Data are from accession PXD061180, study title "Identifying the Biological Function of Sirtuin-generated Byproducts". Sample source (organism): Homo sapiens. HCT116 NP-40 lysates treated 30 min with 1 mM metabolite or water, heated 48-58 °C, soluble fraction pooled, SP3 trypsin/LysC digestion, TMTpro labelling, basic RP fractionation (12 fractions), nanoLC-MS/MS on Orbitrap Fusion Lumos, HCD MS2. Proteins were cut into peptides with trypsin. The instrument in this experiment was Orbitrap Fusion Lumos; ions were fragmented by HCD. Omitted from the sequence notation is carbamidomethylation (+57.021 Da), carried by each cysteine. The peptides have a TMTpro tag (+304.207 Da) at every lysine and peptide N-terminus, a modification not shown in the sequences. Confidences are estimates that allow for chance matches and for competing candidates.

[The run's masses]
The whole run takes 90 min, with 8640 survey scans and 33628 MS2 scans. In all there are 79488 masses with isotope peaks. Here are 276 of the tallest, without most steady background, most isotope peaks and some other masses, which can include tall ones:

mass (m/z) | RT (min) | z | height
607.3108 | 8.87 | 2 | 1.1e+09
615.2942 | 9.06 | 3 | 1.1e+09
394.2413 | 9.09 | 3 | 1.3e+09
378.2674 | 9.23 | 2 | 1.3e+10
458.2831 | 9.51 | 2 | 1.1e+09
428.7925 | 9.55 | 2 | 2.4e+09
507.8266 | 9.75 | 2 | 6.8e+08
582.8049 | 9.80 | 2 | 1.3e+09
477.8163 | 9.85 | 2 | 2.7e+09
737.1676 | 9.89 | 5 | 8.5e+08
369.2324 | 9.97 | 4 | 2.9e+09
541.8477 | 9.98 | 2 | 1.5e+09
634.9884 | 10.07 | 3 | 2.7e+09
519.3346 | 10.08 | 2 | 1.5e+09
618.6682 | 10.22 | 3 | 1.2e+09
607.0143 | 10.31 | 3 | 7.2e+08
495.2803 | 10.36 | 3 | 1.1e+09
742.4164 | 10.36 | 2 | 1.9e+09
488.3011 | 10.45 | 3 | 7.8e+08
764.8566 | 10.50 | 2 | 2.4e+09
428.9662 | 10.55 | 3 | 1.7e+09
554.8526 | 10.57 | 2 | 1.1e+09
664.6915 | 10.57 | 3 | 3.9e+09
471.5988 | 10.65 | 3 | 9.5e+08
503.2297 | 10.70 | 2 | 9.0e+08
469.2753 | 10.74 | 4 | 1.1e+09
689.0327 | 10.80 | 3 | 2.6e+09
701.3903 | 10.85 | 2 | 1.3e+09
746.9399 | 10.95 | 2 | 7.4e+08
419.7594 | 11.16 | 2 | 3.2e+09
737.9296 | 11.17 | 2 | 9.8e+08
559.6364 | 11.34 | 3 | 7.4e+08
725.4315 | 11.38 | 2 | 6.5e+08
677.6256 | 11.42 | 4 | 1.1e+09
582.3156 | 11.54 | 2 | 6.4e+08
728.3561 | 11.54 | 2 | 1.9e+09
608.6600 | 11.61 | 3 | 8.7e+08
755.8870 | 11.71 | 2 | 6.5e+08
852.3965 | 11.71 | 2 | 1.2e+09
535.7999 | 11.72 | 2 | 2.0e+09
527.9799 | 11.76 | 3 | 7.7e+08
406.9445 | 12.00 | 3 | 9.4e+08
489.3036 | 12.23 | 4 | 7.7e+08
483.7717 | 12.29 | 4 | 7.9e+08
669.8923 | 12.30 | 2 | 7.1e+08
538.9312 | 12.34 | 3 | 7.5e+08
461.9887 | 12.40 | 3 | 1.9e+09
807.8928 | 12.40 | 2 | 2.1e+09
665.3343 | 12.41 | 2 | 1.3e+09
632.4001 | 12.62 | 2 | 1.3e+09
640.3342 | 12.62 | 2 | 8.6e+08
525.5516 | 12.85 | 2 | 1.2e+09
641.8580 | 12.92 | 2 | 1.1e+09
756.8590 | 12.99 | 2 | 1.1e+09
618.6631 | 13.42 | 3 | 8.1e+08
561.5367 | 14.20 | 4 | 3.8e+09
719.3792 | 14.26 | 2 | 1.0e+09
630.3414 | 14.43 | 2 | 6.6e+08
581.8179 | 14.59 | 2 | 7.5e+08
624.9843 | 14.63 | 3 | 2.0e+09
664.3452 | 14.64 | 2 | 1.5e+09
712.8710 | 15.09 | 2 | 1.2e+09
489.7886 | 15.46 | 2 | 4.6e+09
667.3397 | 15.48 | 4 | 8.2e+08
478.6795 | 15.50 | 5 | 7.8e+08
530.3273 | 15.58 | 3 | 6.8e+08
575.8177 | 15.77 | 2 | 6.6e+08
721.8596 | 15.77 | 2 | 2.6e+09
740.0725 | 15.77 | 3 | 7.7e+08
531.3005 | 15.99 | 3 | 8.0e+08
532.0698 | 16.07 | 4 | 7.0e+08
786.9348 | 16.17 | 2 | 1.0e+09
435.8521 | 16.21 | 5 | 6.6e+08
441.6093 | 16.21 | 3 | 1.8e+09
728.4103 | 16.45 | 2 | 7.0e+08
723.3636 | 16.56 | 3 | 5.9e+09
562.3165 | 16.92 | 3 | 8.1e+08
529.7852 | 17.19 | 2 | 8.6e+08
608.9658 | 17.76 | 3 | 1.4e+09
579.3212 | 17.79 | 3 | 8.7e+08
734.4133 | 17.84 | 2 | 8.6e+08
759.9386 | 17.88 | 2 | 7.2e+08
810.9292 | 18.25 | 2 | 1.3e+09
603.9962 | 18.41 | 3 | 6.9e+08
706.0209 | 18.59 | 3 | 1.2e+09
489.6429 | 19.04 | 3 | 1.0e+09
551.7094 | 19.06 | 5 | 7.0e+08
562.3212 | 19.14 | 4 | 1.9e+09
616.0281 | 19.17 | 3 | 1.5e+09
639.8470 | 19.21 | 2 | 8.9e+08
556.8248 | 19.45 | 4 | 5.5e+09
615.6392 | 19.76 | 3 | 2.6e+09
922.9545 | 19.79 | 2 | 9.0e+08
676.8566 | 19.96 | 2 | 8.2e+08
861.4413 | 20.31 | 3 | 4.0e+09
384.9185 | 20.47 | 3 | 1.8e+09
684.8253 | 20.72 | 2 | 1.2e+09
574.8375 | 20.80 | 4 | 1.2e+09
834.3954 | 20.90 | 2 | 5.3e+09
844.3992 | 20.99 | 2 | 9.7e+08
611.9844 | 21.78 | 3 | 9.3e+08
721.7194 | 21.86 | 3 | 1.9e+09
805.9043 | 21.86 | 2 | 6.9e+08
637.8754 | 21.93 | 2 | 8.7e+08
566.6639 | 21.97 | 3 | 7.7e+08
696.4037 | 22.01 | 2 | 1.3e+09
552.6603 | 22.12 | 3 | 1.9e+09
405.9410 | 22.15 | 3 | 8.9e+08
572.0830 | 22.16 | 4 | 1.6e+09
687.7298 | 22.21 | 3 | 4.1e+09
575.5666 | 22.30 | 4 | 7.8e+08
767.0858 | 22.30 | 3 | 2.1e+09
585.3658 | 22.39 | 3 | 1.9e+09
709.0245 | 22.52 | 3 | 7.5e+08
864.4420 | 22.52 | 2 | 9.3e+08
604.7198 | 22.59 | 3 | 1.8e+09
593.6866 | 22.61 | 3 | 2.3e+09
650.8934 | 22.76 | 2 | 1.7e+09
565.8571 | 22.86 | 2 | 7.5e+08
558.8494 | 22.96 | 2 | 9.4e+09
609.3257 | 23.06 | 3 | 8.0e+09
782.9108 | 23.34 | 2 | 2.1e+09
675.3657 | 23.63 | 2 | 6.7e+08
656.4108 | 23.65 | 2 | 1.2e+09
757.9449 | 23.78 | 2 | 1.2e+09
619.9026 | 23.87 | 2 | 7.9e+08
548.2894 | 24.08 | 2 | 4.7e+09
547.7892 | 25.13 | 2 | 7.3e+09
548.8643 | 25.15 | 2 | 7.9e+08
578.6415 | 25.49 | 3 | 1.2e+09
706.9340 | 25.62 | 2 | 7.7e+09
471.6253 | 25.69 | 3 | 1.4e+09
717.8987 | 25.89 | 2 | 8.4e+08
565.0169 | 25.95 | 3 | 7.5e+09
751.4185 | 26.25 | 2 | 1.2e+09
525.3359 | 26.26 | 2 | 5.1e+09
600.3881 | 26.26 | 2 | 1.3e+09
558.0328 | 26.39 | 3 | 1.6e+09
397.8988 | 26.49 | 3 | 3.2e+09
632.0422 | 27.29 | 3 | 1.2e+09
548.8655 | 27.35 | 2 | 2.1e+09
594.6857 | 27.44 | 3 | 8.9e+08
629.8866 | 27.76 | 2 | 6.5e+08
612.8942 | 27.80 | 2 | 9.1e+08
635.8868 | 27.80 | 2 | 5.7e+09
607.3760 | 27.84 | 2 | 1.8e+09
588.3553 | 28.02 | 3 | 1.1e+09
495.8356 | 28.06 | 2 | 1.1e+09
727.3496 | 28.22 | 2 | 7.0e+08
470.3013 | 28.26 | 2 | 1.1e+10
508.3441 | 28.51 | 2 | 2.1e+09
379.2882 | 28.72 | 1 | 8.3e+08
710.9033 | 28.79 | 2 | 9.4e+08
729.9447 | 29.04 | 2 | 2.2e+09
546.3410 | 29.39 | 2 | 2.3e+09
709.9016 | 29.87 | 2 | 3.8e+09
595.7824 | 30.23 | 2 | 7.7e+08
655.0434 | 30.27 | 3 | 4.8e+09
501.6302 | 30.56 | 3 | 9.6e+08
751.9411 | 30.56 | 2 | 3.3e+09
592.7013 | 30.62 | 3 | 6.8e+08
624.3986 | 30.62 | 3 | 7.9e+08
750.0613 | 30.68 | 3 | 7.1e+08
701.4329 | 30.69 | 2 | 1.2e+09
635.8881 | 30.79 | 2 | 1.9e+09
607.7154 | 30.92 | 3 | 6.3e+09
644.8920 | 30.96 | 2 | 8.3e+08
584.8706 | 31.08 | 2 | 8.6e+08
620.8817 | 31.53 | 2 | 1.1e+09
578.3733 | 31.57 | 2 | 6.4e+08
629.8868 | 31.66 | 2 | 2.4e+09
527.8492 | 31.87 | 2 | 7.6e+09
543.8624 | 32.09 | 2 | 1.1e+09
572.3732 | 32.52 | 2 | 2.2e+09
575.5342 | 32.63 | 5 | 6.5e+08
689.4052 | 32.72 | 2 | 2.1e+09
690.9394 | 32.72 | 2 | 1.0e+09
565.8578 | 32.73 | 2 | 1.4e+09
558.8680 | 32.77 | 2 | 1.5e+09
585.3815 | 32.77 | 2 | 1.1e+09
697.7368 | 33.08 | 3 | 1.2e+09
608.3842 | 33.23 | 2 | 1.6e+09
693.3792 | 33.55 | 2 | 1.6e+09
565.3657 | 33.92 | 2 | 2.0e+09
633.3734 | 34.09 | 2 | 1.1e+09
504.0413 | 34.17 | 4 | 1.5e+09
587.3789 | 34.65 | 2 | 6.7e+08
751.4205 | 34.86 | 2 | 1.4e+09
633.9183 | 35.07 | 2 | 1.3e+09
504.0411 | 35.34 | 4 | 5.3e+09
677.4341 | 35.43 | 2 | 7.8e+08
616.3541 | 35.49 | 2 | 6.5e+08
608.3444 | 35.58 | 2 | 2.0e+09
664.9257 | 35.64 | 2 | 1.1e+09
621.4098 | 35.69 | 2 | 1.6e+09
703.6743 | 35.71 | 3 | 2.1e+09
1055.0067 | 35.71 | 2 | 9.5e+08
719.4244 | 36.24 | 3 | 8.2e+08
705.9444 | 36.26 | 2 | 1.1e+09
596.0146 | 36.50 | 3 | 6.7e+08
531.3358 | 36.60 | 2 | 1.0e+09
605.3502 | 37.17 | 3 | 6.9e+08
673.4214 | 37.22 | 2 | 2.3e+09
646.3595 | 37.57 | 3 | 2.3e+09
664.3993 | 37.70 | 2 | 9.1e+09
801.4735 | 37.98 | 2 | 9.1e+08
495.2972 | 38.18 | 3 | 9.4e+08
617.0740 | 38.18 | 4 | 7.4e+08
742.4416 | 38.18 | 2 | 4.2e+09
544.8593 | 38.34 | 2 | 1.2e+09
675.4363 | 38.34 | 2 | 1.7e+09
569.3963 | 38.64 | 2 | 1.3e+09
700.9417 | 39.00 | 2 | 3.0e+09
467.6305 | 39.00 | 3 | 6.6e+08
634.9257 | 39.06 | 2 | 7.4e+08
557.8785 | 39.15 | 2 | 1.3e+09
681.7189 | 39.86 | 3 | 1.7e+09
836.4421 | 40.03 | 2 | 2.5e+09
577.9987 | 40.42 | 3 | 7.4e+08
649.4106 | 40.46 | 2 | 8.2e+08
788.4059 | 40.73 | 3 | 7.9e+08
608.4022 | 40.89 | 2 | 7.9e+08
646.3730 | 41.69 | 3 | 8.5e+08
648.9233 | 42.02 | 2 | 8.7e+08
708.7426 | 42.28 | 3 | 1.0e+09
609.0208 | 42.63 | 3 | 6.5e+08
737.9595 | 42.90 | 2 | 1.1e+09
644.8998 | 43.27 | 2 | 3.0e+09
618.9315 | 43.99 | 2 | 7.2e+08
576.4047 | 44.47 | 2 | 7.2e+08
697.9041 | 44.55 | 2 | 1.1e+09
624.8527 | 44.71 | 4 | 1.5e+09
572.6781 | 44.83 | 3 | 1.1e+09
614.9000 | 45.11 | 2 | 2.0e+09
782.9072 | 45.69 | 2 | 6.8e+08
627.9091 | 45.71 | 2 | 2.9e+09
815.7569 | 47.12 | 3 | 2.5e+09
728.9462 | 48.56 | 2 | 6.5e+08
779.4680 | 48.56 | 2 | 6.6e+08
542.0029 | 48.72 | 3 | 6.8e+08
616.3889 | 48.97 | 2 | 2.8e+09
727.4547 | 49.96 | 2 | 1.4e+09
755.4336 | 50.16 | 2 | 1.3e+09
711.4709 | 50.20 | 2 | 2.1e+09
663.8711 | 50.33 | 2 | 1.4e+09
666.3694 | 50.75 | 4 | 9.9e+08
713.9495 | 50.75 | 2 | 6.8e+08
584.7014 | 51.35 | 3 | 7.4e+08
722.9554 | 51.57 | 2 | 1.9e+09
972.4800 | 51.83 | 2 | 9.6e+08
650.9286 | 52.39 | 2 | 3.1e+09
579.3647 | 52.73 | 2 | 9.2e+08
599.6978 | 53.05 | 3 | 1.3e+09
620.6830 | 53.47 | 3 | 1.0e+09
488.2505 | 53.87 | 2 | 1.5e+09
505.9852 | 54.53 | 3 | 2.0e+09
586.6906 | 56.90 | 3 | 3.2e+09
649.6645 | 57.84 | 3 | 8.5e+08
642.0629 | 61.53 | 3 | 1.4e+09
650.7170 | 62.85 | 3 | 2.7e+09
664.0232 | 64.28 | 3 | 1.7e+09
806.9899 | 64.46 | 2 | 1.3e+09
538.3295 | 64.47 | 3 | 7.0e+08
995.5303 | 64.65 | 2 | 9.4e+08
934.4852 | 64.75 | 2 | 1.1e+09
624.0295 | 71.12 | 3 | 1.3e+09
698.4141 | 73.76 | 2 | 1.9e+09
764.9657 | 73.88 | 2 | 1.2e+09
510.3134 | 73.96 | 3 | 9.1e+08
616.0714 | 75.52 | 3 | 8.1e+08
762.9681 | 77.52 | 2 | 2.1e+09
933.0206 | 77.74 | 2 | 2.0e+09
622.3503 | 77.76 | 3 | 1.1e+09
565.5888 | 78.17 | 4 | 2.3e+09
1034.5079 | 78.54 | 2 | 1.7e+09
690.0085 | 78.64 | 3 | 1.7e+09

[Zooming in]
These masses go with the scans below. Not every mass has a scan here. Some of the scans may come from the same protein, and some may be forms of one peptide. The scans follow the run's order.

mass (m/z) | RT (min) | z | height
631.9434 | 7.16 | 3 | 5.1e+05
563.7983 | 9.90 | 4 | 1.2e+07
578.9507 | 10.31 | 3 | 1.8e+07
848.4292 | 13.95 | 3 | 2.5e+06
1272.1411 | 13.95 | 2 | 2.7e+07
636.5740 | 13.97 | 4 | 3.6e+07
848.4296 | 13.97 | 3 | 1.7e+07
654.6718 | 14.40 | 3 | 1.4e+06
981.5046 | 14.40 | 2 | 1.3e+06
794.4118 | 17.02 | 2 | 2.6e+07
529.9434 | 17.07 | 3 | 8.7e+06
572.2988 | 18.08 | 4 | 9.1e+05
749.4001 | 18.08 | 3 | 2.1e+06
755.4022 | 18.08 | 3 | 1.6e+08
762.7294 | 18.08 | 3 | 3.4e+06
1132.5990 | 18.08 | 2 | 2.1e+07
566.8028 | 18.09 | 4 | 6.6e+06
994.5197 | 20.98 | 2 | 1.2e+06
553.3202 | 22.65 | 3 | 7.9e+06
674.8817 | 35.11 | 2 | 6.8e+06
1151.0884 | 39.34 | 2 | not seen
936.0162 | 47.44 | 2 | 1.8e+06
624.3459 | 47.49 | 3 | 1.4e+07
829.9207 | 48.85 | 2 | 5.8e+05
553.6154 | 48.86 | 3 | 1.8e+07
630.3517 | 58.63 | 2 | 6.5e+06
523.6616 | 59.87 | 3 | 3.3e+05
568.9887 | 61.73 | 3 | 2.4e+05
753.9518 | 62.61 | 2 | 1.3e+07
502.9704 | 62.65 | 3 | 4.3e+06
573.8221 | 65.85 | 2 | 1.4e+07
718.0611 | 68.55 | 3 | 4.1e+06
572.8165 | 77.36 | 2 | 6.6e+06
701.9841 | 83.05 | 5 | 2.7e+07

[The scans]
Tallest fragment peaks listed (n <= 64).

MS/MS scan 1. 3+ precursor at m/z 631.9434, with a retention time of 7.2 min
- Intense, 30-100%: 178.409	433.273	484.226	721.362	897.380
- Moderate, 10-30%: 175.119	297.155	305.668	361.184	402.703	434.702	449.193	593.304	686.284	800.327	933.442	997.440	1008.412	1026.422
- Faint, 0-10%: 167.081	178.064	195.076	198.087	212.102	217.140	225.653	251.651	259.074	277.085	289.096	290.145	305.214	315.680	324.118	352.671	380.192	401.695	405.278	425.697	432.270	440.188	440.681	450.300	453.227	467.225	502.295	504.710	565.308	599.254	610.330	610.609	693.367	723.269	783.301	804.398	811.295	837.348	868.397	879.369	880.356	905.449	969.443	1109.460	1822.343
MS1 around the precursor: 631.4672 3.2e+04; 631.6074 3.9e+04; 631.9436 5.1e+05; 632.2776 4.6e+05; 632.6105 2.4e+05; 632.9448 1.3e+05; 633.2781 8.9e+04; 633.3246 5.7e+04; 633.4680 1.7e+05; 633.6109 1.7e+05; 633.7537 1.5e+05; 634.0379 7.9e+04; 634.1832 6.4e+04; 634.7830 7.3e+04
Candidates:
1. QCQM(ox)EPNSDGHDR [99%]
Protein: tRNA methyltransferase 10 homolog A (TRMT10A, Q8TBZ6)
Peaks accounted for: y1 = 175.119 | int. PN = 212.102 | int. M(ox)E-H2O = 259.074 | int. M(ox)E = 277.085 | int. CQ = 289.096 | y2 = 290.145 | tag ion = 305.214 | a1 = 405.278 | b1 = 433.273 | y8-H2O++ = 440.188 | y8-NH3++ = 440.681 | y8++ = 449.193 | y4 = 484.226 | y9-H2O++ = 504.710 | a2 = 565.308 | b2 = 593.304 | y5 = 599.254 | prec-CH4SO+++ = 610.609 | y6 = 686.284 | a3 = 693.367 | b3 = 721.362 | y7-NH3 = 783.301 | y7 = 800.327 | b4-CH4SO = 804.398 | b4 = 868.397 | y8-H2O = 879.369 | y8-NH3 = 880.356 | y8 = 897.380 | b5-CH4SO = 933.442 | a5 = 969.443 | b5 = 997.440 | y9-H2O = 1008.412 | y9 = 1026.422 | y10-CH4SO = 1109.460

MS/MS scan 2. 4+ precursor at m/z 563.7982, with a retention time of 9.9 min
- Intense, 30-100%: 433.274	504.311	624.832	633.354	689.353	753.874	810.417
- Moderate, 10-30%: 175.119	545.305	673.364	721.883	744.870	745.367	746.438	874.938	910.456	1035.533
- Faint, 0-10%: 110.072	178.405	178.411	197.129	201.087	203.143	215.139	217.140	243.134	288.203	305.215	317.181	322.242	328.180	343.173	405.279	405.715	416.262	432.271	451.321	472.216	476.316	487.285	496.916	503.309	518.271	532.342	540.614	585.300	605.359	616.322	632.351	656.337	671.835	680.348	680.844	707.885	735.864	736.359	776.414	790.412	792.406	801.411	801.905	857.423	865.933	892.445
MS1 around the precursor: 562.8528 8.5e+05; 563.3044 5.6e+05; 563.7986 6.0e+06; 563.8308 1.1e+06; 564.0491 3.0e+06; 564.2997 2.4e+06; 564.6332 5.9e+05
Candidates:
1. QAELEEGRPQHQEQLR [99%]
Protein: Golgi integral membrane protein 4 (GOLIM4, O00461)
Peaks accounted for: immonium H = 110.072 | y1 = 175.119 | int. AE = 201.087 | int. EL-CO = 215.139 | int. EL = 243.134 | y2 = 288.203 | tag ion = 305.215 | y5-H2O++ = 328.180 | int. EGR = 343.173 | a1 = 405.279 | y6++ = 405.715 | y3 = 416.262 | b1 = 433.274 | int. EEGR = 472.216 | a2 = 476.316 | b2-NH3 = 487.285 | b2 = 504.311 | y8++ = 518.271 | y13+++ = 540.614 | y4 = 545.305 | a3 = 605.359 | b3-NH3 = 616.322 | y10++ = 624.832 | b3 = 633.354 | y5-NH3 = 656.337 | y5 = 673.364 | y11-H2O++ = 680.348 | y11-NH3++ = 680.844 | y11++ = 689.353 | b10++ = 721.883 | y12-H2O++ = 744.870 | y12-NH3++ = 745.367 | b4 = 746.438 | y12++ = 753.874 | b11++ = 790.412 | y6-H2O = 792.406 | y13-H2O++ = 801.411 | y13-NH3++ = 801.905 | y6 = 810.417 | y14-H2O++ = 865.933 | y14++ = 874.938 | y15++ = 910.456 | y8 = 1035.533

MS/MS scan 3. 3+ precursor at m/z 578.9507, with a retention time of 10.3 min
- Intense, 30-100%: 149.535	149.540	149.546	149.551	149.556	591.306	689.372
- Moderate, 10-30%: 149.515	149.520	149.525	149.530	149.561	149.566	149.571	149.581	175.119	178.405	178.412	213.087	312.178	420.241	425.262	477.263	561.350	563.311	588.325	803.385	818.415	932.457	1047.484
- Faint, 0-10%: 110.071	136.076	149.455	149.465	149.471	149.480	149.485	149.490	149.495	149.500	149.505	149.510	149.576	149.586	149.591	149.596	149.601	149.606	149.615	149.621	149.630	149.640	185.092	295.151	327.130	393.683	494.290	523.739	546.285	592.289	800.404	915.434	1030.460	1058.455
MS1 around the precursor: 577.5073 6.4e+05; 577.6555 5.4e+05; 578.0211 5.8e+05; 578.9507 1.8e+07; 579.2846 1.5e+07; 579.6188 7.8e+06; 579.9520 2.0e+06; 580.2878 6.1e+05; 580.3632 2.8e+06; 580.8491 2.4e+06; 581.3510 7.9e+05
Candidates:
1. DGNPDNETYLHR [99%]
Protein: ATP-dependent RNA helicase DDX19A (DDX19A, Q9NUU7) (or a close relative)
Peaks accounted for: immonium H = 110.071 | immonium Y = 136.076 | y1 = 175.119 | y2-NH3 = 295.151 | y2 = 312.178 | int. NPD = 327.130 | b1 = 420.241 | y3 = 425.262 | b2 = 477.263 | a3 = 563.311 | y4 = 588.325 | b3 = 591.306 | y5 = 689.372 | y6-H2O = 800.404 | b5 = 803.385 | y6 = 818.415 | y7-NH3 = 915.434 | y7 = 932.457 | y8-NH3 = 1030.460 | y8 = 1047.484

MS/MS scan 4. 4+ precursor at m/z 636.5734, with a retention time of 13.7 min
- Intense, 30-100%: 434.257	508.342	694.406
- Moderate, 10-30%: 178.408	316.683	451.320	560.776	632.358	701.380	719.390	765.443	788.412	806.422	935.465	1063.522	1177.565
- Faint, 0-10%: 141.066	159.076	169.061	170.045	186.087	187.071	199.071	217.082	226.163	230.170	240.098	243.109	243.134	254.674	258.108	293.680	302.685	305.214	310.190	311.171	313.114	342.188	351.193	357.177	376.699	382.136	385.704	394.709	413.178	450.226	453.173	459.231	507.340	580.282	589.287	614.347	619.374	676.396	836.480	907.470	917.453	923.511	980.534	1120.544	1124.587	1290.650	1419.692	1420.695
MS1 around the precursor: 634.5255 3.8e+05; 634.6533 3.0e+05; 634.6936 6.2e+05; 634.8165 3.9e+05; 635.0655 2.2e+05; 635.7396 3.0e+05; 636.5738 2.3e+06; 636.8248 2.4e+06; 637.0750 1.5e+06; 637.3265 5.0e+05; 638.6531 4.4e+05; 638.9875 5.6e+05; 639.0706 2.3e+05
Candidates:
1. EPTSSEQGGLEGSGSAAGEGK [99%]
Protein: UBX domain-containing protein 1 (UBXN1, Q04323)
Peaks accounted for: int. SA-H2O = 141.066 | int. SA = 159.076 | int. EG-H2O = 169.061 | int. QG = 186.087 | int. EG = 187.071 | int. SE-H2O = 199.071 | int. SE = 217.082 | y1++ = 226.163 | int. EQ-H2O = 240.098 | int. QGG = 243.109 | int. LE = 243.134 | y2++ = 254.674 | int. EQ = 258.108 | tag ion = 305.214 | y3-H2O++ = 310.190 | int. GGLE = 357.177 | b1 = 434.257 | y1 = 451.320 | y2 = 508.342 | b3-H2O = 614.347 | y3-H2O = 619.374 | b3 = 632.358 | y4-H2O = 676.396 | y4 = 694.406 | b4-H2O = 701.380 | b4 = 719.390 | y5 = 765.443 | b5-H2O = 788.412 | b5 = 806.422 | y6 = 836.480 | a6 = 907.470 | b6-H2O = 917.453 | y7 = 923.511 | b6 = 935.465 | y8 = 980.534 | b7 = 1063.522 | b8 = 1120.544 | y10 = 1124.587 | b9 = 1177.565 | b10 = 1290.650 | b11 = 1419.692 | b11 isotope = 1420.695

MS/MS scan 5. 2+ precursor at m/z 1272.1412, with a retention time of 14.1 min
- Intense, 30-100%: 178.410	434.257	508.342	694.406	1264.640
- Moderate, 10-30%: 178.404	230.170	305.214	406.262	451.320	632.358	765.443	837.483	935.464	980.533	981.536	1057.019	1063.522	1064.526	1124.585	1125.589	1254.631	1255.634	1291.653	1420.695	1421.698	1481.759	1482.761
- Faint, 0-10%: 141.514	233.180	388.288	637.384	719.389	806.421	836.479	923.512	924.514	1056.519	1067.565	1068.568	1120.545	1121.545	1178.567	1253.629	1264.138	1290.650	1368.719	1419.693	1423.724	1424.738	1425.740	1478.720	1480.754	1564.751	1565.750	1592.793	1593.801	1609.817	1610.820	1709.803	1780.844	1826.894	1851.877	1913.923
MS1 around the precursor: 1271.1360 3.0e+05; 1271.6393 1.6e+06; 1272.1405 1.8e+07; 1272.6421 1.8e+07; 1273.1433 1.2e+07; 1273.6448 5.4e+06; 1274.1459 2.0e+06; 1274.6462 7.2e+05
Same neutral mass as scan 4, in a different charge state and at about the same time. Recurring here: scan 4's y1, y2, y4, y5, y6, y7, y8 and y10.
Candidates:
1. EPTSSEQGGLEGSGSAAGEGK [99%]
Protein: UBX domain-containing protein 1 (UBXN1, Q04323)
Peaks accounted for: tag ion = 305.214 | a1 = 406.262 | b1 = 434.257 | y1 = 451.320 | y2 = 508.342 | b3 = 632.358 | y3 = 637.384 | y4 = 694.406 | b4 = 719.389 | y5 = 765.443 | b5 = 806.421 | y6 = 836.479 | y7 = 923.512 | b6 = 935.464 | y8 = 980.533 | b7 = 1063.522 | y9 = 1067.565 | y9 isotope = 1068.568 | b8 = 1120.545 | y10 = 1124.585 | y11 = 1253.629 | b10 = 1290.650 | b11 = 1419.693 | y13 = 1423.724 | y13 isotope = 1424.738 | y13 2nd isotope = 1425.740 | y14 = 1480.754

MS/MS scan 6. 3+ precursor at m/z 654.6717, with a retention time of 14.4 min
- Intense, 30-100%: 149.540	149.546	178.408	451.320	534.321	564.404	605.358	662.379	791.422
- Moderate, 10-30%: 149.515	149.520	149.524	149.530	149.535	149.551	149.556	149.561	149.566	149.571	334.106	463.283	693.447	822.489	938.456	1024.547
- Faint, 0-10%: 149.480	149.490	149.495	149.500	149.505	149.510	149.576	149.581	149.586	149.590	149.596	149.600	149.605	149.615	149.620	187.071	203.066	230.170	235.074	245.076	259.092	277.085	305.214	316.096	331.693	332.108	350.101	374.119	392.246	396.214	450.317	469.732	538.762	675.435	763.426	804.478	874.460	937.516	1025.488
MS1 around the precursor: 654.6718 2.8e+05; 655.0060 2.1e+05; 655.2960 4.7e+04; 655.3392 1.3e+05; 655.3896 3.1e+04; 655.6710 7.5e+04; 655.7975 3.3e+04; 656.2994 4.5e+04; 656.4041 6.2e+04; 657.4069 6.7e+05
Candidates:
1. SAAAGEM(ox)SDEEIK [99%]
Protein: BRCA1-associated protein (BRAP, Q7Z569)
Peaks accounted for: int. GE = 187.071 | int. SD = 203.066 | int. M(ox)S = 235.074 | int. DE = 245.076 | int. EE = 259.092 | int. EM(ox) = 277.085 | tag ion = 305.214 | int. GEM(ox)-H2O = 316.096 | int. SDE = 332.108 | int. GEM(ox) = 334.106 | int. M(ox)SD = 350.101 | int. DEE = 374.119 | b1 = 392.246 | y1 = 451.320 | b2 = 463.283 | b3 = 534.321 | y2 = 564.404 | b4 = 605.358 | b5 = 662.379 | y3-H2O = 675.435 | y3 = 693.447 | a6 = 763.426 | b6 = 791.422 | y4-H2O = 804.478 | y4 = 822.489 | b7-CH4SO = 874.460 | y5 = 937.516 | b7 = 938.456 | y6 = 1024.547 | b8 = 1025.488

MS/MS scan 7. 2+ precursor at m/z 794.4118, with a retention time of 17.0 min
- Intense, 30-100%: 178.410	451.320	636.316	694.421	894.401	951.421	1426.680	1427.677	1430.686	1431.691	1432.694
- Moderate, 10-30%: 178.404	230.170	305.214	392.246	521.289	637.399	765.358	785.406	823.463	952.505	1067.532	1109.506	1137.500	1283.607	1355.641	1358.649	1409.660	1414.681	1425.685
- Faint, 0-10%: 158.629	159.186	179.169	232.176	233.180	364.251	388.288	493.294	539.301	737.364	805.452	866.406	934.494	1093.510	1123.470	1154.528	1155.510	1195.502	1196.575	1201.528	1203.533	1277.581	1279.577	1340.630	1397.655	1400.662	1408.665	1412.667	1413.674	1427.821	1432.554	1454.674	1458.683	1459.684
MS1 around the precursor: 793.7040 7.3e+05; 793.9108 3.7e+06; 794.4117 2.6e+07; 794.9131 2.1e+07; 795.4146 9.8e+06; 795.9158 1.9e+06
Candidates:
1. SEDEEGWK [99%]
Protein: Gem-associated protein 2 (GEMIN2, O14893)
Peaks accounted for: tag ion = 305.214 | a1 = 364.251 | b1 = 392.246 | y1 = 451.320 | a2 = 493.294 | b2 = 521.289 | b3 = 636.316 | y2 = 637.399 | y3 = 694.421 | a4 = 737.364 | b4 = 765.358 | prec-H2O++ = 785.406 | y4-H2O = 805.452 | y4 = 823.463 | a5 = 866.406 | b5 = 894.401 | y5-H2O = 934.494 | b6 = 951.421 | y5 = 952.505 | y6 = 1067.532 | a7 = 1109.506 | b7 = 1137.500 | y7 = 1196.575

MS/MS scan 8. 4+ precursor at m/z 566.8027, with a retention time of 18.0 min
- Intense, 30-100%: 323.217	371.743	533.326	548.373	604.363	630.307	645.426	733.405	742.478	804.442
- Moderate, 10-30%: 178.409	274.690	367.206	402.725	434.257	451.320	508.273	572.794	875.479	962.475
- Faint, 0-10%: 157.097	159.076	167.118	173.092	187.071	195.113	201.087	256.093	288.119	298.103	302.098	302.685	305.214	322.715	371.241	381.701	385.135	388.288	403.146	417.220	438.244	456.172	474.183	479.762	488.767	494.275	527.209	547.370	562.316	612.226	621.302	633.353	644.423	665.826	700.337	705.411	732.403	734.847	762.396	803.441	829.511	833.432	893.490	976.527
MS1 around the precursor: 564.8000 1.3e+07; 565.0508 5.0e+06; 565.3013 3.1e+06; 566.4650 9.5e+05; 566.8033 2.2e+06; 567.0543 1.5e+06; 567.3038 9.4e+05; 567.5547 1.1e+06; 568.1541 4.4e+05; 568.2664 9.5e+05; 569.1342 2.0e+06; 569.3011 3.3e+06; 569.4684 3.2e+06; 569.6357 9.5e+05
Candidates:
1. EVAEAATGEDASSPPPK [99%]
Protein: Synaptic vesicle membrane protein VAT-1 homolog (VAT1, Q99536)
Peaks accounted for: int. TG = 159.076 | int. PP-CO = 167.118 | int. AT = 173.092 | int. GE = 187.071 | int. PP = 195.113 | int. AE = 201.087 | y2++ = 274.690 | int. TGE = 288.119 | int. GED = 302.098 | tag ion = 305.214 | y3++ = 323.217 | y4++ = 371.743 | int. TGED = 403.146 | b1 = 434.257 | y1 = 451.320 | b2 = 533.326 | y2 = 548.373 | b3 = 604.363 | y3 = 645.426 | a4 = 705.411 | b4 = 733.405 | y4 = 742.478 | b5 = 804.442 | y5 = 829.511 | b6 = 875.479 | b7 = 976.527

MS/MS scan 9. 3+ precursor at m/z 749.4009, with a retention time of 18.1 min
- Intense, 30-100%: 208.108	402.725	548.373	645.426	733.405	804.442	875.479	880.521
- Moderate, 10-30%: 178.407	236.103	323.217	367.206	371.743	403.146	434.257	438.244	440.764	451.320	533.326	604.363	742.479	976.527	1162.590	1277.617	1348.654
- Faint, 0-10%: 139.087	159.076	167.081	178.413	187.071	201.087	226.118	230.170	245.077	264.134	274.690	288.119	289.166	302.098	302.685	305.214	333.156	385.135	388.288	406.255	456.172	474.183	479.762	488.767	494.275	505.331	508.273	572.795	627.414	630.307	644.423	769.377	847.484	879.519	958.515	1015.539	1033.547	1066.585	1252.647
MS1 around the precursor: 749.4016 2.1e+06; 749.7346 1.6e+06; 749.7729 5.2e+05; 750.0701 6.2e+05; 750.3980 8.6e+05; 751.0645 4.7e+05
Compared with scan 8, the neutral mass is about 18.00 Da lighter. Recurring here: scan 8's b7, y1, y2, y2++, y3, y3++, y4 and y4++.
Candidates:
1. EVAEAATGEDASS(-h2o)PPPK [70%]
2. EVAEAATGEDAS(-h2o)SPPPK [15%]
The doubt is over which residue is modified.
Protein: Synaptic vesicle membrane protein VAT-1 homolog (VAT1, Q99536)
Peaks accounted for (best match): int. S(-h2o)P-CO = 139.087 | int. TG = 159.076 | int. S(-h2o)P = 167.081 | int. GE = 187.071 | int. AE = 201.087 | int. ED = 245.077 | int. S(-h2o)PP = 264.134 | y2++ = 274.690 | int. TGE = 288.119 | int. GED = 302.098 | tag ion = 305.214 | y3++ = 323.217 | y4++ = 371.743 | int. TGED = 403.146 | y5++ = 406.255 | b1 = 434.257 | y6-H2O++ = 440.764 | y1 = 451.320 | a2 = 505.331 | b2 = 533.326 | y2 = 548.373 | b3 = 604.363 | y3-H2O = 627.414 | y3 = 645.426 | b4 = 733.405 | y4 = 742.479 | b5 = 804.442 | a6 = 847.484 | b6 = 875.479 | y6-H2O = 880.521 | b7-H2O = 958.515 | b7 = 976.527 | b8-H2O = 1015.539 | b8 = 1033.547 | y8-H2O = 1066.585 | b9 = 1162.590 | y10-H2O = 1252.647 | b10 = 1277.617 | b11 = 1348.654

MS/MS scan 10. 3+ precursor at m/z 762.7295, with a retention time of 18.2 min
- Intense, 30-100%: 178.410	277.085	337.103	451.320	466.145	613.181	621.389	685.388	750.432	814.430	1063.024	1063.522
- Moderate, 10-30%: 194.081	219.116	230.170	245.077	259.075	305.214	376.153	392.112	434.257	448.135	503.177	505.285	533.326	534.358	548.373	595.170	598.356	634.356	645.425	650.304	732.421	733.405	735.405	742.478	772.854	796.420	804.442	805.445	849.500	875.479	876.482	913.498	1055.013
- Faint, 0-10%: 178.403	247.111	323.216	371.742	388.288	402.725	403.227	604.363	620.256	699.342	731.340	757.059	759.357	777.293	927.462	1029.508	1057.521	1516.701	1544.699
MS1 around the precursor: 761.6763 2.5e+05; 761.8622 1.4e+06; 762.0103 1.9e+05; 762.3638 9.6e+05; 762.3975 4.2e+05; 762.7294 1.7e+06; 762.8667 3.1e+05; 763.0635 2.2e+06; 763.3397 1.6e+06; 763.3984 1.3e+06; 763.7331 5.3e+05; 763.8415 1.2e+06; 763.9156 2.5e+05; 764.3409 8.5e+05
Against scan 8, this peptide measures about 21.98 Da heavier. The peaks in common include scan 8's b5, b6, y1, y2, y3, y3++, y4 and y4++.
Candidates:
1. EVAEAATGEDASSPPPK + a sodium ion in place of a proton (+21.982 Da) (site open) [90%]
Protein: Synaptic vesicle membrane protein VAT-1 homolog (VAT1, Q99536)
Peaks accounted for: tag ion = 305.214 | y3++ = 323.216 | y4++ = 371.742 | b1 = 434.257 | y1 = 451.320 | b2 = 533.326 | y2 = 548.373 | b3 = 604.363 | y3 = 645.425 | b4 = 733.405 | y4 = 742.478 | prec-NH3+++ = 757.059 | b5 = 804.442 | b6 = 875.479 | a13 = 1516.701 | b13 = 1544.699

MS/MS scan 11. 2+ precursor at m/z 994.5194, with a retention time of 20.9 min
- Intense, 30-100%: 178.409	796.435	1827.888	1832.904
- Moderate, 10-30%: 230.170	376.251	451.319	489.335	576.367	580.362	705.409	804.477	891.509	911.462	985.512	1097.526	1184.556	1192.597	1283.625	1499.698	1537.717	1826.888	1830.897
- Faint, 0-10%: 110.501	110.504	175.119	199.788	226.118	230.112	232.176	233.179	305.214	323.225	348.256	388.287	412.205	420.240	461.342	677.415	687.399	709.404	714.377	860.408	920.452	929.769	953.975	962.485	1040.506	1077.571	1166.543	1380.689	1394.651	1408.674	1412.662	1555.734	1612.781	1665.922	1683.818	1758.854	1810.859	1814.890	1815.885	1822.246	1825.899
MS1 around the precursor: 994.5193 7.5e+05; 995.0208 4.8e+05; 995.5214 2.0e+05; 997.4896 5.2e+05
Candidates:
1. ALSEVSGEDSEEK [99%]
Protein: Volume-regulated anion channel subunit LRRC8C (LRRC8C, Q8TDW0)
Peaks accounted for: tag ion = 305.214 | a1 = 348.256 | b1 = 376.251 | y1 = 451.319 | a2 = 461.342 | b2 = 489.335 | b3 = 576.367 | y2 = 580.362 | a4 = 677.415 | b4-H2O = 687.399 | b4 = 705.409 | y3 = 709.404 | y4 = 796.435 | b5 = 804.477 | b6 = 891.509 | y5 = 911.462 | prec-H2O++ = 985.512 | y6 = 1040.506 | b8 = 1077.571 | y7 = 1097.526 | y8-H2O = 1166.543 | y8 = 1184.556 | b9 = 1192.597 | y9 = 1283.625 | y10-H2O = 1394.651 | b11 = 1408.674 | y10 = 1412.662 | y11 = 1499.698 | b12 = 1537.717 | y12 = 1612.781

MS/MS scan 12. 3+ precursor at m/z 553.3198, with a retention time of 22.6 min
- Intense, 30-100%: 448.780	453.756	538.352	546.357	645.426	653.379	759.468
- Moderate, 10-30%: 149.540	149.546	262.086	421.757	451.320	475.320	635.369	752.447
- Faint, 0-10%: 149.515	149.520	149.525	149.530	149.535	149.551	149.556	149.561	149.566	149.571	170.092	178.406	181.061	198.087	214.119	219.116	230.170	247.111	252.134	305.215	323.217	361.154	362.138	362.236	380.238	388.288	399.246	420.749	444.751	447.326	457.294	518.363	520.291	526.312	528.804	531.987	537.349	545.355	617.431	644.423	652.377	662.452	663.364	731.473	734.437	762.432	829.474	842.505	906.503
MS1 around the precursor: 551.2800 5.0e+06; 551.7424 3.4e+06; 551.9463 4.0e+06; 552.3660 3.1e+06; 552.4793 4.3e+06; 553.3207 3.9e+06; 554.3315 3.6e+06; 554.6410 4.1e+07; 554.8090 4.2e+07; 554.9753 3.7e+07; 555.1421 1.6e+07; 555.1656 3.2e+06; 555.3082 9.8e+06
Candidates:
1. GLAVNM(ox)VDSK [99%]
Protein: ATP-dependent RNA helicase DDX19A (DDX19A, Q9NUU7) (or a close relative)
Peaks accounted for: int. VN = 214.119 | int. M(ox)V-CO = 219.116 | int. M(ox)V = 247.111 | int. NM(ox) = 262.086 | tag ion = 305.215 | int. VNM(ox) = 361.154 | int. M(ox)VD = 362.138 | b1 = 362.236 | a2 = 447.326 | y1 = 451.320 | b2 = 475.320 | a3 = 518.363 | prec-CH4SO+++ = 531.987 | y2 = 538.352 | b3 = 546.357 | a4 = 617.431 | y3-H2O = 635.369 | b4 = 645.426 | y3 = 653.379 | a5 = 731.473 | y4-H2O = 734.437 | y4 = 752.447 | b5 = 759.468 | prec++ = 829.474 | b6-CH4SO = 842.505 | b6 = 906.503

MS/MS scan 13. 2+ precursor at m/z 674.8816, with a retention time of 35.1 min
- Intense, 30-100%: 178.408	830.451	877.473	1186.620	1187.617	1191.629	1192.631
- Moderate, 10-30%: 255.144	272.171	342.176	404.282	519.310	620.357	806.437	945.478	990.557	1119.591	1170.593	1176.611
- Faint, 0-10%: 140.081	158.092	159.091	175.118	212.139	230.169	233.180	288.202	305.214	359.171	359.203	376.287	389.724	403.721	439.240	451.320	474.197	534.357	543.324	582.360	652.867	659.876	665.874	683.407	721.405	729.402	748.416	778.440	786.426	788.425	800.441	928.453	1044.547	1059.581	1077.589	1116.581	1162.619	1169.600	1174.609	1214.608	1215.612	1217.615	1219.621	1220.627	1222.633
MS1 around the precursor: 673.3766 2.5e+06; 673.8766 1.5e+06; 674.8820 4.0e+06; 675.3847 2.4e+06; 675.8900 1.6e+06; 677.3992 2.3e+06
Candidates:
1. VDTWAISPR [99%]
Protein: Serine/threonine-protein phosphatase 6 catalytic subunit (PPP6C, O00743)
Peaks accounted for: y1-NH3 = 158.092 | immonium W = 159.091 | y1 = 175.118 | y2-NH3 = 255.144 | y2 = 272.171 | tag ion = 305.214 | y3-NH3 = 342.176 | int. TWA = 359.171 | y3 = 359.203 | a1 = 376.287 | b1 = 404.282 | int. DTWA = 474.197 | b2 = 519.310 | y5 = 543.324 | b3 = 620.357 | prec-H2O++ = 665.874 | y6 = 729.402 | a4 = 778.440 | b4-H2O = 788.425 | b4 = 806.437 | y7 = 830.451 | b5 = 877.473 | y8-NH3 = 928.453 | y8 = 945.478 | b6 = 990.557 | b7-H2O = 1059.581 | b7 = 1077.589

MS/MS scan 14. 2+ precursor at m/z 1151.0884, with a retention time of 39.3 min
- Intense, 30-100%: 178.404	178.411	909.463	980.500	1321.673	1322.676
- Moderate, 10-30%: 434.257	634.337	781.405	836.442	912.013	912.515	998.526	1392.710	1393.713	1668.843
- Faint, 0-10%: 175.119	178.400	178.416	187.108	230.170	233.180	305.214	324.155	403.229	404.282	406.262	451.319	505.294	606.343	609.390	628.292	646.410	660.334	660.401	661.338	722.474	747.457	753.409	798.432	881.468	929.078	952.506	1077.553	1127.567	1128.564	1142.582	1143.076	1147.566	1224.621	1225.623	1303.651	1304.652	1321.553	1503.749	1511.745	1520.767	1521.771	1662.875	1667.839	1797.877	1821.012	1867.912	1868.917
Candidates:
1. EAEFQAPPEPIQQEVER [99%]
Protein: Golgi integral membrane protein 4 (GOLIM4, O00461)
Peaks accounted for: y1 = 175.119 | tag ion = 305.214 | int. PPE = 324.155 | y3 = 403.229 | a1 = 406.262 | b1 = 434.257 | b2 = 505.294 | a3 = 606.343 | b3 = 634.337 | y5 = 660.334 | y11++ = 661.338 | a4 = 753.409 | b4 = 781.405 | a5 = 881.468 | b5 = 909.463 | a6 = 952.506 | b6 = 980.500 | y8 = 998.526 | b7 = 1077.553 | y9 = 1127.567 | prec-NH3++ = 1142.582 | y10 = 1224.621 | y10 isotope = 1225.623 | b9 = 1303.651 | y11-NH3 = 1304.652 | y11 = 1321.673 | y11 isotope = 1322.676 | y12 = 1392.710 | y12 isotope = 1393.713 | y13-NH3 = 1503.749 | y13 = 1520.767 | y13 isotope = 1521.771 | y14 = 1667.839 | y16 = 1867.912

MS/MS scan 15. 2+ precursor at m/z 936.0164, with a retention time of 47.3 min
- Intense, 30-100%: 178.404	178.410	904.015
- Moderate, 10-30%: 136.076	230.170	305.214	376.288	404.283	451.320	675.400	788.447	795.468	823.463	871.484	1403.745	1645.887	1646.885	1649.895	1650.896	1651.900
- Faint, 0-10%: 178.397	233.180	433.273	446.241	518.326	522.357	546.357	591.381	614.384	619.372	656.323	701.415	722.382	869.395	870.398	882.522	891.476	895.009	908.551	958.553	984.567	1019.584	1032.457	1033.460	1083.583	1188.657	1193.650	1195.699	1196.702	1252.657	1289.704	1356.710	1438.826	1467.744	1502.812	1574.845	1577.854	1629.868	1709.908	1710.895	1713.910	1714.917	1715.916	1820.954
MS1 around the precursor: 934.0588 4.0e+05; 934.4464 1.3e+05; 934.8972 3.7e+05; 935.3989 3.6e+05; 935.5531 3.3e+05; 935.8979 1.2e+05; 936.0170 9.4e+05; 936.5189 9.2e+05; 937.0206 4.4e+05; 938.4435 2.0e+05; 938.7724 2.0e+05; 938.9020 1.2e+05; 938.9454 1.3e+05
Candidates:
1. VNTGFLM(ox)SSYK [99%]
Protein: Arpin (ARPIN, Q7Z6K5)
Peaks accounted for: immonium Y = 136.076 | tag ion = 305.214 | a1 = 376.288 | b1 = 404.283 | y1 = 451.320 | b2 = 518.326 | a3 = 591.381 | y2 = 614.384 | b3 = 619.372 | y3 = 701.415 | y4 = 788.447 | a5 = 795.468 | b5 = 823.463 | y5-CH4SO = 871.484 | prec-CH4SO++ = 904.015 | y6-CH4SO = 984.567 | b7-CH4SO = 1019.584 | b7 = 1083.583 | y8-CH4SO = 1188.657 | b9-CH4SO = 1193.650 | y8 = 1252.657 | y9-CH4SO = 1289.704 | b10-CH4SO = 1356.710 | y10-CH4SO = 1403.745 | y10 = 1467.744

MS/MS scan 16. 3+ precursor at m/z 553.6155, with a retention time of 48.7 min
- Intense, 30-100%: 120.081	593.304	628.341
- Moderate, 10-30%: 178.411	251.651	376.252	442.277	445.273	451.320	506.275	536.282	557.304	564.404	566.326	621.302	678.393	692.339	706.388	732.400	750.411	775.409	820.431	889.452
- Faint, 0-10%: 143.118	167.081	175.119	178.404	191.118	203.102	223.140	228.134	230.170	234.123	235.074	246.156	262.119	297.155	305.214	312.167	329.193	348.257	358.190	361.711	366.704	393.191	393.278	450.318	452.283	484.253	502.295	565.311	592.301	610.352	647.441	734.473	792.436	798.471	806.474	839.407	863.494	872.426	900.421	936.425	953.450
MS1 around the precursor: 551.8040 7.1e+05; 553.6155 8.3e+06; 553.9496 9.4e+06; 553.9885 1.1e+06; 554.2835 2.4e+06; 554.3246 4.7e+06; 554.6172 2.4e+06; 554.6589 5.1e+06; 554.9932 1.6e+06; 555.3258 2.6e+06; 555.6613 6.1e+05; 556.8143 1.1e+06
Candidates:
1. ACGLNFADLM(ox)AR [99%]
Protein: Synaptic vesicle membrane protein VAT-1 homolog (VAT1, Q99536)
Peaks accounted for: immonium F = 120.081 | y1 = 175.119 | int. LN = 228.134 | int. NF-CO = 234.123 | y2 = 246.156 | int. NF = 262.119 | tag ion = 305.214 | y3-CH4SO = 329.193 | a1 = 348.257 | b1 = 376.252 | y3 = 393.191 | y4-CH4SO = 442.277 | y4 = 506.275 | b2 = 536.282 | y5-CH4SO = 557.304 | a3 = 565.311 | b3 = 593.304 | y5 = 621.302 | y6-CH4SO = 628.341 | a4 = 678.393 | y6 = 692.339 | b4 = 706.388 | y7-CH4SO = 775.409 | a5 = 792.436 | b5 = 820.431 | y7 = 839.407 | y8-CH4SO = 889.452 | y8-NH3 = 936.425 | y8 = 953.450

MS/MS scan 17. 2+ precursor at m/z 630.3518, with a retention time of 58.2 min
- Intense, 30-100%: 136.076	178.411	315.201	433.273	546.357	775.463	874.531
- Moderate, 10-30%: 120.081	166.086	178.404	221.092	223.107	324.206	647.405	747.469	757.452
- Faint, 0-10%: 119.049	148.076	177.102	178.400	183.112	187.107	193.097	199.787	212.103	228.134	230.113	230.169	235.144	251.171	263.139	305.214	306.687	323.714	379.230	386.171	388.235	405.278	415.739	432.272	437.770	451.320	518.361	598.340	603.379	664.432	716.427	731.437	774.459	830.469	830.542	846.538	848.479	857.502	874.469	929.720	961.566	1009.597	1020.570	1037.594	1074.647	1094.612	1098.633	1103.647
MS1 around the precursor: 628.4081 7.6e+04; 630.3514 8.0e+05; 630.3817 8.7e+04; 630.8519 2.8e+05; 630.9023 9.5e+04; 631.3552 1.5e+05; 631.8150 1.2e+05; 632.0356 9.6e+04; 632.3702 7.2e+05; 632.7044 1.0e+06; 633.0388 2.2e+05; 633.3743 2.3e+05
Candidates:
1. QITQVYGF [99%]
Protein: Serine/threonine-protein phosphatase 6 catalytic subunit (PPP6C, O00743) (or a close relative)
Peaks accounted for: immonium F = 120.081 | immonium Y = 136.076 | y1-H2O = 148.076 | y1 = 166.086 | int. YG-CO = 193.097 | int. TQ-H2O = 212.103 | int. YG = 221.092 | y2 = 223.107 | int. QV = 228.134 | int. TQ = 230.113 | int. VY-CO = 235.144 | int. VY = 263.139 | tag ion = 305.214 | y3 = 386.171 | a1 = 405.278 | b1 = 433.273 | a2 = 518.361 | b2 = 546.357 | b3 = 647.405 | a4 = 747.469 | b4-H2O = 757.452 | b4 = 775.463 | a5 = 846.538 | b5-NH3 = 857.502 | b5 = 874.531 | a6 = 1009.597 | b6-NH3 = 1020.570 | b6 = 1037.594 | b7 = 1094.612

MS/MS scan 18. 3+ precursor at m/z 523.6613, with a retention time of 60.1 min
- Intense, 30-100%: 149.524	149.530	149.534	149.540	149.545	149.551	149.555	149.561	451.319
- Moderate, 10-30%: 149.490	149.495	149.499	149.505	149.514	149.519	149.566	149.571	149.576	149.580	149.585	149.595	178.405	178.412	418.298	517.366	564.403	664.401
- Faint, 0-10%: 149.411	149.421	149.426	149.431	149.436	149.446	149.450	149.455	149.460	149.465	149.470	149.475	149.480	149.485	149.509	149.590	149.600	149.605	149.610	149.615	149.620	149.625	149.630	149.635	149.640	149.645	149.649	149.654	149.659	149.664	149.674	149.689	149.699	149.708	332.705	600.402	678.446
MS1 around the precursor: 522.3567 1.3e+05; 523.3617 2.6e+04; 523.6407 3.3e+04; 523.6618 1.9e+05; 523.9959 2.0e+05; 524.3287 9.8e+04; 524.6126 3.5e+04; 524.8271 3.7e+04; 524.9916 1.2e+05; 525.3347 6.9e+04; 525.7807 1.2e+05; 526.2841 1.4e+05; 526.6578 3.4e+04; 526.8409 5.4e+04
Candidates:
1. LVM(ox)LNNLK [90%]
Protein: Volume-regulated anion channel subunit LRRC8C (LRRC8C, Q8TDW0)
Peaks accounted for: b1 = 418.298 | y1 = 451.319 | b2 = 517.366 | y2 = 564.403 | b3-CH4SO = 600.402 | b3 = 664.401 | y3 = 678.446

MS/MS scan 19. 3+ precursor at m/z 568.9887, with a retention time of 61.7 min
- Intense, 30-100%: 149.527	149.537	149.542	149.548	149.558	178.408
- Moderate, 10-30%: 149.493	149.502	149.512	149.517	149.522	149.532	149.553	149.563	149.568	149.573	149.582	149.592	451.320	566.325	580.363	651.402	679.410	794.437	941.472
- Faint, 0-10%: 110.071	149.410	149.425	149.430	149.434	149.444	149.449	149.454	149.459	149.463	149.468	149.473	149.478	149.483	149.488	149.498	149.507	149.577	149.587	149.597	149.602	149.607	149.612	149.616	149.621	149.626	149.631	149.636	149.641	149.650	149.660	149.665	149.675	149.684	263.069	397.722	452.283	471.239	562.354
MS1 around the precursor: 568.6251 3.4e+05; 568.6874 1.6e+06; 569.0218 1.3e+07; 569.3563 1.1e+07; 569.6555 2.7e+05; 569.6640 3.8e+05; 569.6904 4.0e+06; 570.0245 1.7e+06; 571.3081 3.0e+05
Candidates:
1. FGGLDM(ox)LAEK [90%]
Protein: Acidic leucine-rich nuclear phosphoprotein 32 family member B (ANP32B, Q92688)
Peaks accounted for: y1 = 451.320 | b1 = 452.283 | y2-H2O = 562.354 | b3 = 566.325 | y2 = 580.363 | y3 = 651.402 | b4 = 679.410 | b5 = 794.437 | b6 = 941.472

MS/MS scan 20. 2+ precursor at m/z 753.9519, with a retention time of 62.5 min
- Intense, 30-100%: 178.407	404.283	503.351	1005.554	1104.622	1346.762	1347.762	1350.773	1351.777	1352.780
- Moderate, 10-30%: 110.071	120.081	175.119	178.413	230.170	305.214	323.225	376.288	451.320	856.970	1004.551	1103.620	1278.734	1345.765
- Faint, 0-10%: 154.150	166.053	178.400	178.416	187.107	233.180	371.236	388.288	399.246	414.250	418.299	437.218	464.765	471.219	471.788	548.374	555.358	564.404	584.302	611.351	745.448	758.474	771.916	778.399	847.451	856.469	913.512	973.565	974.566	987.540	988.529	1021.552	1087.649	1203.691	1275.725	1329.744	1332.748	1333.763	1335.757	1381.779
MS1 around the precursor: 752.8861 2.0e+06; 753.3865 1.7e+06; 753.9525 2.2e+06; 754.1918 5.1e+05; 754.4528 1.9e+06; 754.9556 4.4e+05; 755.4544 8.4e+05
Candidates:
1. VVPSASQLFVR [99%]
Protein: SH3KBP1-binding protein 1 (SHKBP1, Q8TBC3)
Peaks accounted for: immonium F = 120.081 | y1 = 175.119 | tag ion = 305.214 | a1 = 376.288 | b1 = 404.283 | b2 = 503.351 | b5 = 758.474 | b7 = 973.565 | y9 = 1004.551 | y10 = 1103.620

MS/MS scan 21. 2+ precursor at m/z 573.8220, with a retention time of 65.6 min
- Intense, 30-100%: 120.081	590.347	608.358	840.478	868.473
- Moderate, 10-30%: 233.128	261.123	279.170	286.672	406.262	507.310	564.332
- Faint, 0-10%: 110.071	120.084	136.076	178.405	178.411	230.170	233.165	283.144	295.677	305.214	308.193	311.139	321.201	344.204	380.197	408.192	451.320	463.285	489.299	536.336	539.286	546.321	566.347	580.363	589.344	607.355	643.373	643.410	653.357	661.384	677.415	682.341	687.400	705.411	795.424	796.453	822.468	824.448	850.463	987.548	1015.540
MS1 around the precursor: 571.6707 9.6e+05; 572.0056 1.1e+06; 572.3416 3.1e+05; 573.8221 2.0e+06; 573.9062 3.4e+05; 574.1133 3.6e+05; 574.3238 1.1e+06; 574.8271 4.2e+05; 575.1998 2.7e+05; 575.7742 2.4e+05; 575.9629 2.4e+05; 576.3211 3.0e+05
Candidates:
1. TTTPYFL [99%]
Protein: Serine/threonine-protein phosphatase 6 catalytic subunit (PPP6C, O00743)
Peaks accounted for: immonium F = 120.081 | immonium Y = 136.076 | int. PY-CO = 233.128 | int. PY = 261.123 | y2 = 279.170 | int. YF-CO = 283.144 | tag ion = 305.214 | int. YF = 311.139 | b1 = 406.262 | int. PYF = 408.192 | b2-H2O = 489.299 | b2 = 507.310 | y4 = 539.286 | a3 = 580.363 | b3-H2O = 590.347 | b3 = 608.358 | a4 = 677.415 | b4-H2O = 687.400 | b4 = 705.411 | a5 = 840.478 | b5-H2O = 850.463 | b5 = 868.473 | a6 = 987.548 | b6 = 1015.540

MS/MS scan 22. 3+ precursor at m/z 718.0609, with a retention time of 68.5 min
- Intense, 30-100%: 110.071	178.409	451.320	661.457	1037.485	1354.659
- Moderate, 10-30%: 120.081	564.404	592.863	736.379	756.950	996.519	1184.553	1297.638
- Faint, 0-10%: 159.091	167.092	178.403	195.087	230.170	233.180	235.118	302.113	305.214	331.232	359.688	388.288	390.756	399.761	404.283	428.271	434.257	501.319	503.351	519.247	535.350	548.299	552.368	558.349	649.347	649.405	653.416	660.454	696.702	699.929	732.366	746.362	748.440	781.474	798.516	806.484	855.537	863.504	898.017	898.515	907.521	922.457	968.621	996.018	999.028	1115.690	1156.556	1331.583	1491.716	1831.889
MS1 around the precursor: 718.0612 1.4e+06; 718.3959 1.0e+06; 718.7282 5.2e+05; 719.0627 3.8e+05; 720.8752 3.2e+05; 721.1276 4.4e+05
Candidates:
1. ENTSWDFLGHPLK [99%]
Protein: Cytochrome b5 reductase 4 (CYB5R4, Q7L1T6)
Peaks accounted for: immonium H = 110.071 | immonium F = 120.081 | immonium W = 159.091 | int. GH-CO = 167.092 | int. GH = 195.087 | int. HP = 235.118 | int. WD = 302.113 | tag ion = 305.214 | y3++ = 331.232 | y4++ = 399.761 | y5++ = 428.271 | b1 = 434.257 | y1 = 451.320 | b2 = 548.299 | y7++ = 558.349 | y2 = 564.404 | b3 = 649.347 | y3 = 661.457 | b4 = 736.379 | b10++ = 746.362 | y4 = 798.516 | y5 = 855.537 | b5 = 922.457 | y6 = 968.621 | b6 = 1037.485 | y7 = 1115.690 | a7 = 1156.556 | b7 = 1184.553 | b8 = 1297.638 | b9 = 1354.659 | b10 = 1491.716

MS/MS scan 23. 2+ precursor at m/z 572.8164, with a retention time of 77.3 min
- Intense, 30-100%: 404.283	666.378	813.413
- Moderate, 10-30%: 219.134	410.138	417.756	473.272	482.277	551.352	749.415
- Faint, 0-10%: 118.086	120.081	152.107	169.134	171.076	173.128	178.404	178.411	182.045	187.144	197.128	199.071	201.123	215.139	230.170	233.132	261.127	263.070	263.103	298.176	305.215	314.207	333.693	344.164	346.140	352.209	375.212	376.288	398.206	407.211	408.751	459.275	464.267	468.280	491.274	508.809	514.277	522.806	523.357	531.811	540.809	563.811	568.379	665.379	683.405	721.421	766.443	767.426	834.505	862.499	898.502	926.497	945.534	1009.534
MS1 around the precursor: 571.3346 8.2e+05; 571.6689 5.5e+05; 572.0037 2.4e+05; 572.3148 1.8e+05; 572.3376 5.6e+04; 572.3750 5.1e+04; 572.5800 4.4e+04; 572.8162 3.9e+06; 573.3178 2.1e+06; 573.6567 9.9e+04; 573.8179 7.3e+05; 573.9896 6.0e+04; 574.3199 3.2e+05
Candidates:
1. VFDM(ox)LTV [99%]
Protein: Serine/threonine-protein phosphatase 6 catalytic subunit (PPP6C, O00743)
Peaks accounted for: y1 = 118.086 | immonium F = 120.081 | int. LT-CO = 187.144 | int. LT-H2O = 197.128 | y2-H2O = 201.123 | int. LT = 215.139 | y2 = 219.134 | int. M(ox)L-CO = 233.132 | int. M(ox)L = 261.127 | int. DM(ox) = 263.070 | int. FD = 263.103 | tag ion = 305.215 | y3-H2O = 314.207 | a1 = 376.288 | b1 = 404.283 | int. FDM(ox) = 410.138 | a2 = 523.357 | b2 = 551.352 | prec-H2O++ = 563.811 | b3 = 666.378 | b4-CH4SO = 749.415 | b4 = 813.413 | b5-CH4SO = 862.499 | a5 = 898.502 | b5 = 926.497 | b6-H2O = 1009.534

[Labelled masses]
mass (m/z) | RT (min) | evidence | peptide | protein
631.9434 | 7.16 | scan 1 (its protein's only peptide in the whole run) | QCQM(ox)EPNSDGHDR | TRMT10A (rests on one peptide)
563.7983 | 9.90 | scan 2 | QAELEEGRPQHQEQLR | GOLIM4
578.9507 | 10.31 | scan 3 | DGNPDNETYLHR | DDX19A (or a close relative)
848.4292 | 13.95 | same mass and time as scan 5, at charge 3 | EPTSSEQGGLEGSGSAAGEGK | UBXN1
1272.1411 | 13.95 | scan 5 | EPTSSEQGGLEGSGSAAGEGK | UBXN1
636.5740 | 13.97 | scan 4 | EPTSSEQGGLEGSGSAAGEGK | UBXN1
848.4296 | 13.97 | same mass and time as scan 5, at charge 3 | EPTSSEQGGLEGSGSAAGEGK | UBXN1
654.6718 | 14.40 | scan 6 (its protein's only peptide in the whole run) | SAAAGEM(ox)SDEEIK | BRAP (rests on one peptide)
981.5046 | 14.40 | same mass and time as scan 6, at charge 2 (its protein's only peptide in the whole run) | SAAAGEM(ox)SDEEIK | BRAP (rests on one peptide)
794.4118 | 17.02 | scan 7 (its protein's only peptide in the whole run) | SEDEEGWK | GEMIN2 (rests on one peptide)
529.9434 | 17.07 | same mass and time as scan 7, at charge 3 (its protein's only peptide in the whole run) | SEDEEGWK | GEMIN2 (rests on one peptide)
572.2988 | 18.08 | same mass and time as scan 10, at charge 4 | EVAEAATGEDASSPPPK + a sodium ion in place of a proton (+21.982 Da) (site open) | VAT1
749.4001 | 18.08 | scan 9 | EVAEAATGEDASS(-h2o)PPPK (site uncertain) | VAT1
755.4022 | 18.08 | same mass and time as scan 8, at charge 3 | EVAEAATGEDASSPPPK | VAT1
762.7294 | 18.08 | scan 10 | EVAEAATGEDASSPPPK, carrying a sodium ion in place of a proton (+21.982 Da) at an undetermined site | VAT1
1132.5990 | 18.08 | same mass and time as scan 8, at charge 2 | EVAEAATGEDASSPPPK | VAT1
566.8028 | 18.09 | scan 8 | EVAEAATGEDASSPPPK | VAT1
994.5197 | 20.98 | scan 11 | ALSEVSGEDSEEK | LRRC8C
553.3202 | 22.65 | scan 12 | GLAVNM(ox)VDSK | DDX19A (or a close relative)
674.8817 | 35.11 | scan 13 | VDTWAISPR | PPP6C
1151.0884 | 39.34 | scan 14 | EAEFQAPPEPIQQEVER | GOLIM4
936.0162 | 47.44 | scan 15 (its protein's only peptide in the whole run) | VNTGFLM(ox)SSYK | ARPIN (rests on one peptide)
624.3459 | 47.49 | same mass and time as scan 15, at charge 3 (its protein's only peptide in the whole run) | VNTGFLM(ox)SSYK | ARPIN (rests on one peptide)
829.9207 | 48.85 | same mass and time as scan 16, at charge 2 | ACGLNFADLM(ox)AR | VAT1
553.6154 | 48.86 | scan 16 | ACGLNFADLM(ox)AR | VAT1
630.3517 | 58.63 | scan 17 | QITQVYGF | PPP6C (or a close relative)
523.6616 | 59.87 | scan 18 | LVM(ox)LNNLK | LRRC8C
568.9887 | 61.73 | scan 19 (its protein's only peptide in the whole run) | FGGLDM(ox)LAEK | ANP32B (rests on one peptide)
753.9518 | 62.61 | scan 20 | VVPSASQLFVR | SHKBP1
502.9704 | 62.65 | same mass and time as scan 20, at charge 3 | VVPSASQLFVR | SHKBP1
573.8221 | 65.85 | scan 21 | TTTPYFL | PPP6C
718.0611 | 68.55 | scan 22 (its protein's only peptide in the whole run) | ENTSWDFLGHPLK | CYB5R4 (rests on one peptide)
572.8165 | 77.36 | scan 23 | VFDM(ox)LTV | PPP6C
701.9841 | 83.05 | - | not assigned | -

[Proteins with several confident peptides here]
- Scans 2 and 14: 2 peptides of Golgi integral membrane protein 4 (GOLIM4, O00461). These scans cover residues 311-327 and 463-478 of its 696 residues.
- Scans 3 and 12: 2 peptides of ATP-dependent RNA helicase DDX19A (DDX19A, Q9NUU7). These scans cover residues 414-425 and 436-445 of its 478 residues. Each could also come from a close relative.
- Scans 8, 9, 10 and 16: 2 peptides of Synaptic vesicle membrane protein VAT-1 homolog (VAT1, Q99536). These scans cover residues 6-22 and 85-96 of its 393 residues.
- Scans 11 and 18: 2 peptides of Volume-regulated anion channel subunit LRRC8C (LRRC8C, Q8TDW0). These scans cover residues 174-186 and 579-586 of its 803 residues.
- Scans 13, 17, 21 and 23: 4 peptides of Serine/threonine-protein phosphatase 6 catalytic subunit (PPP6C, O00743). These scans cover residues 118-125, 145-151, 202-210 and 299-305 of its 305 residues. 1 of the peptides could also come from a close relative.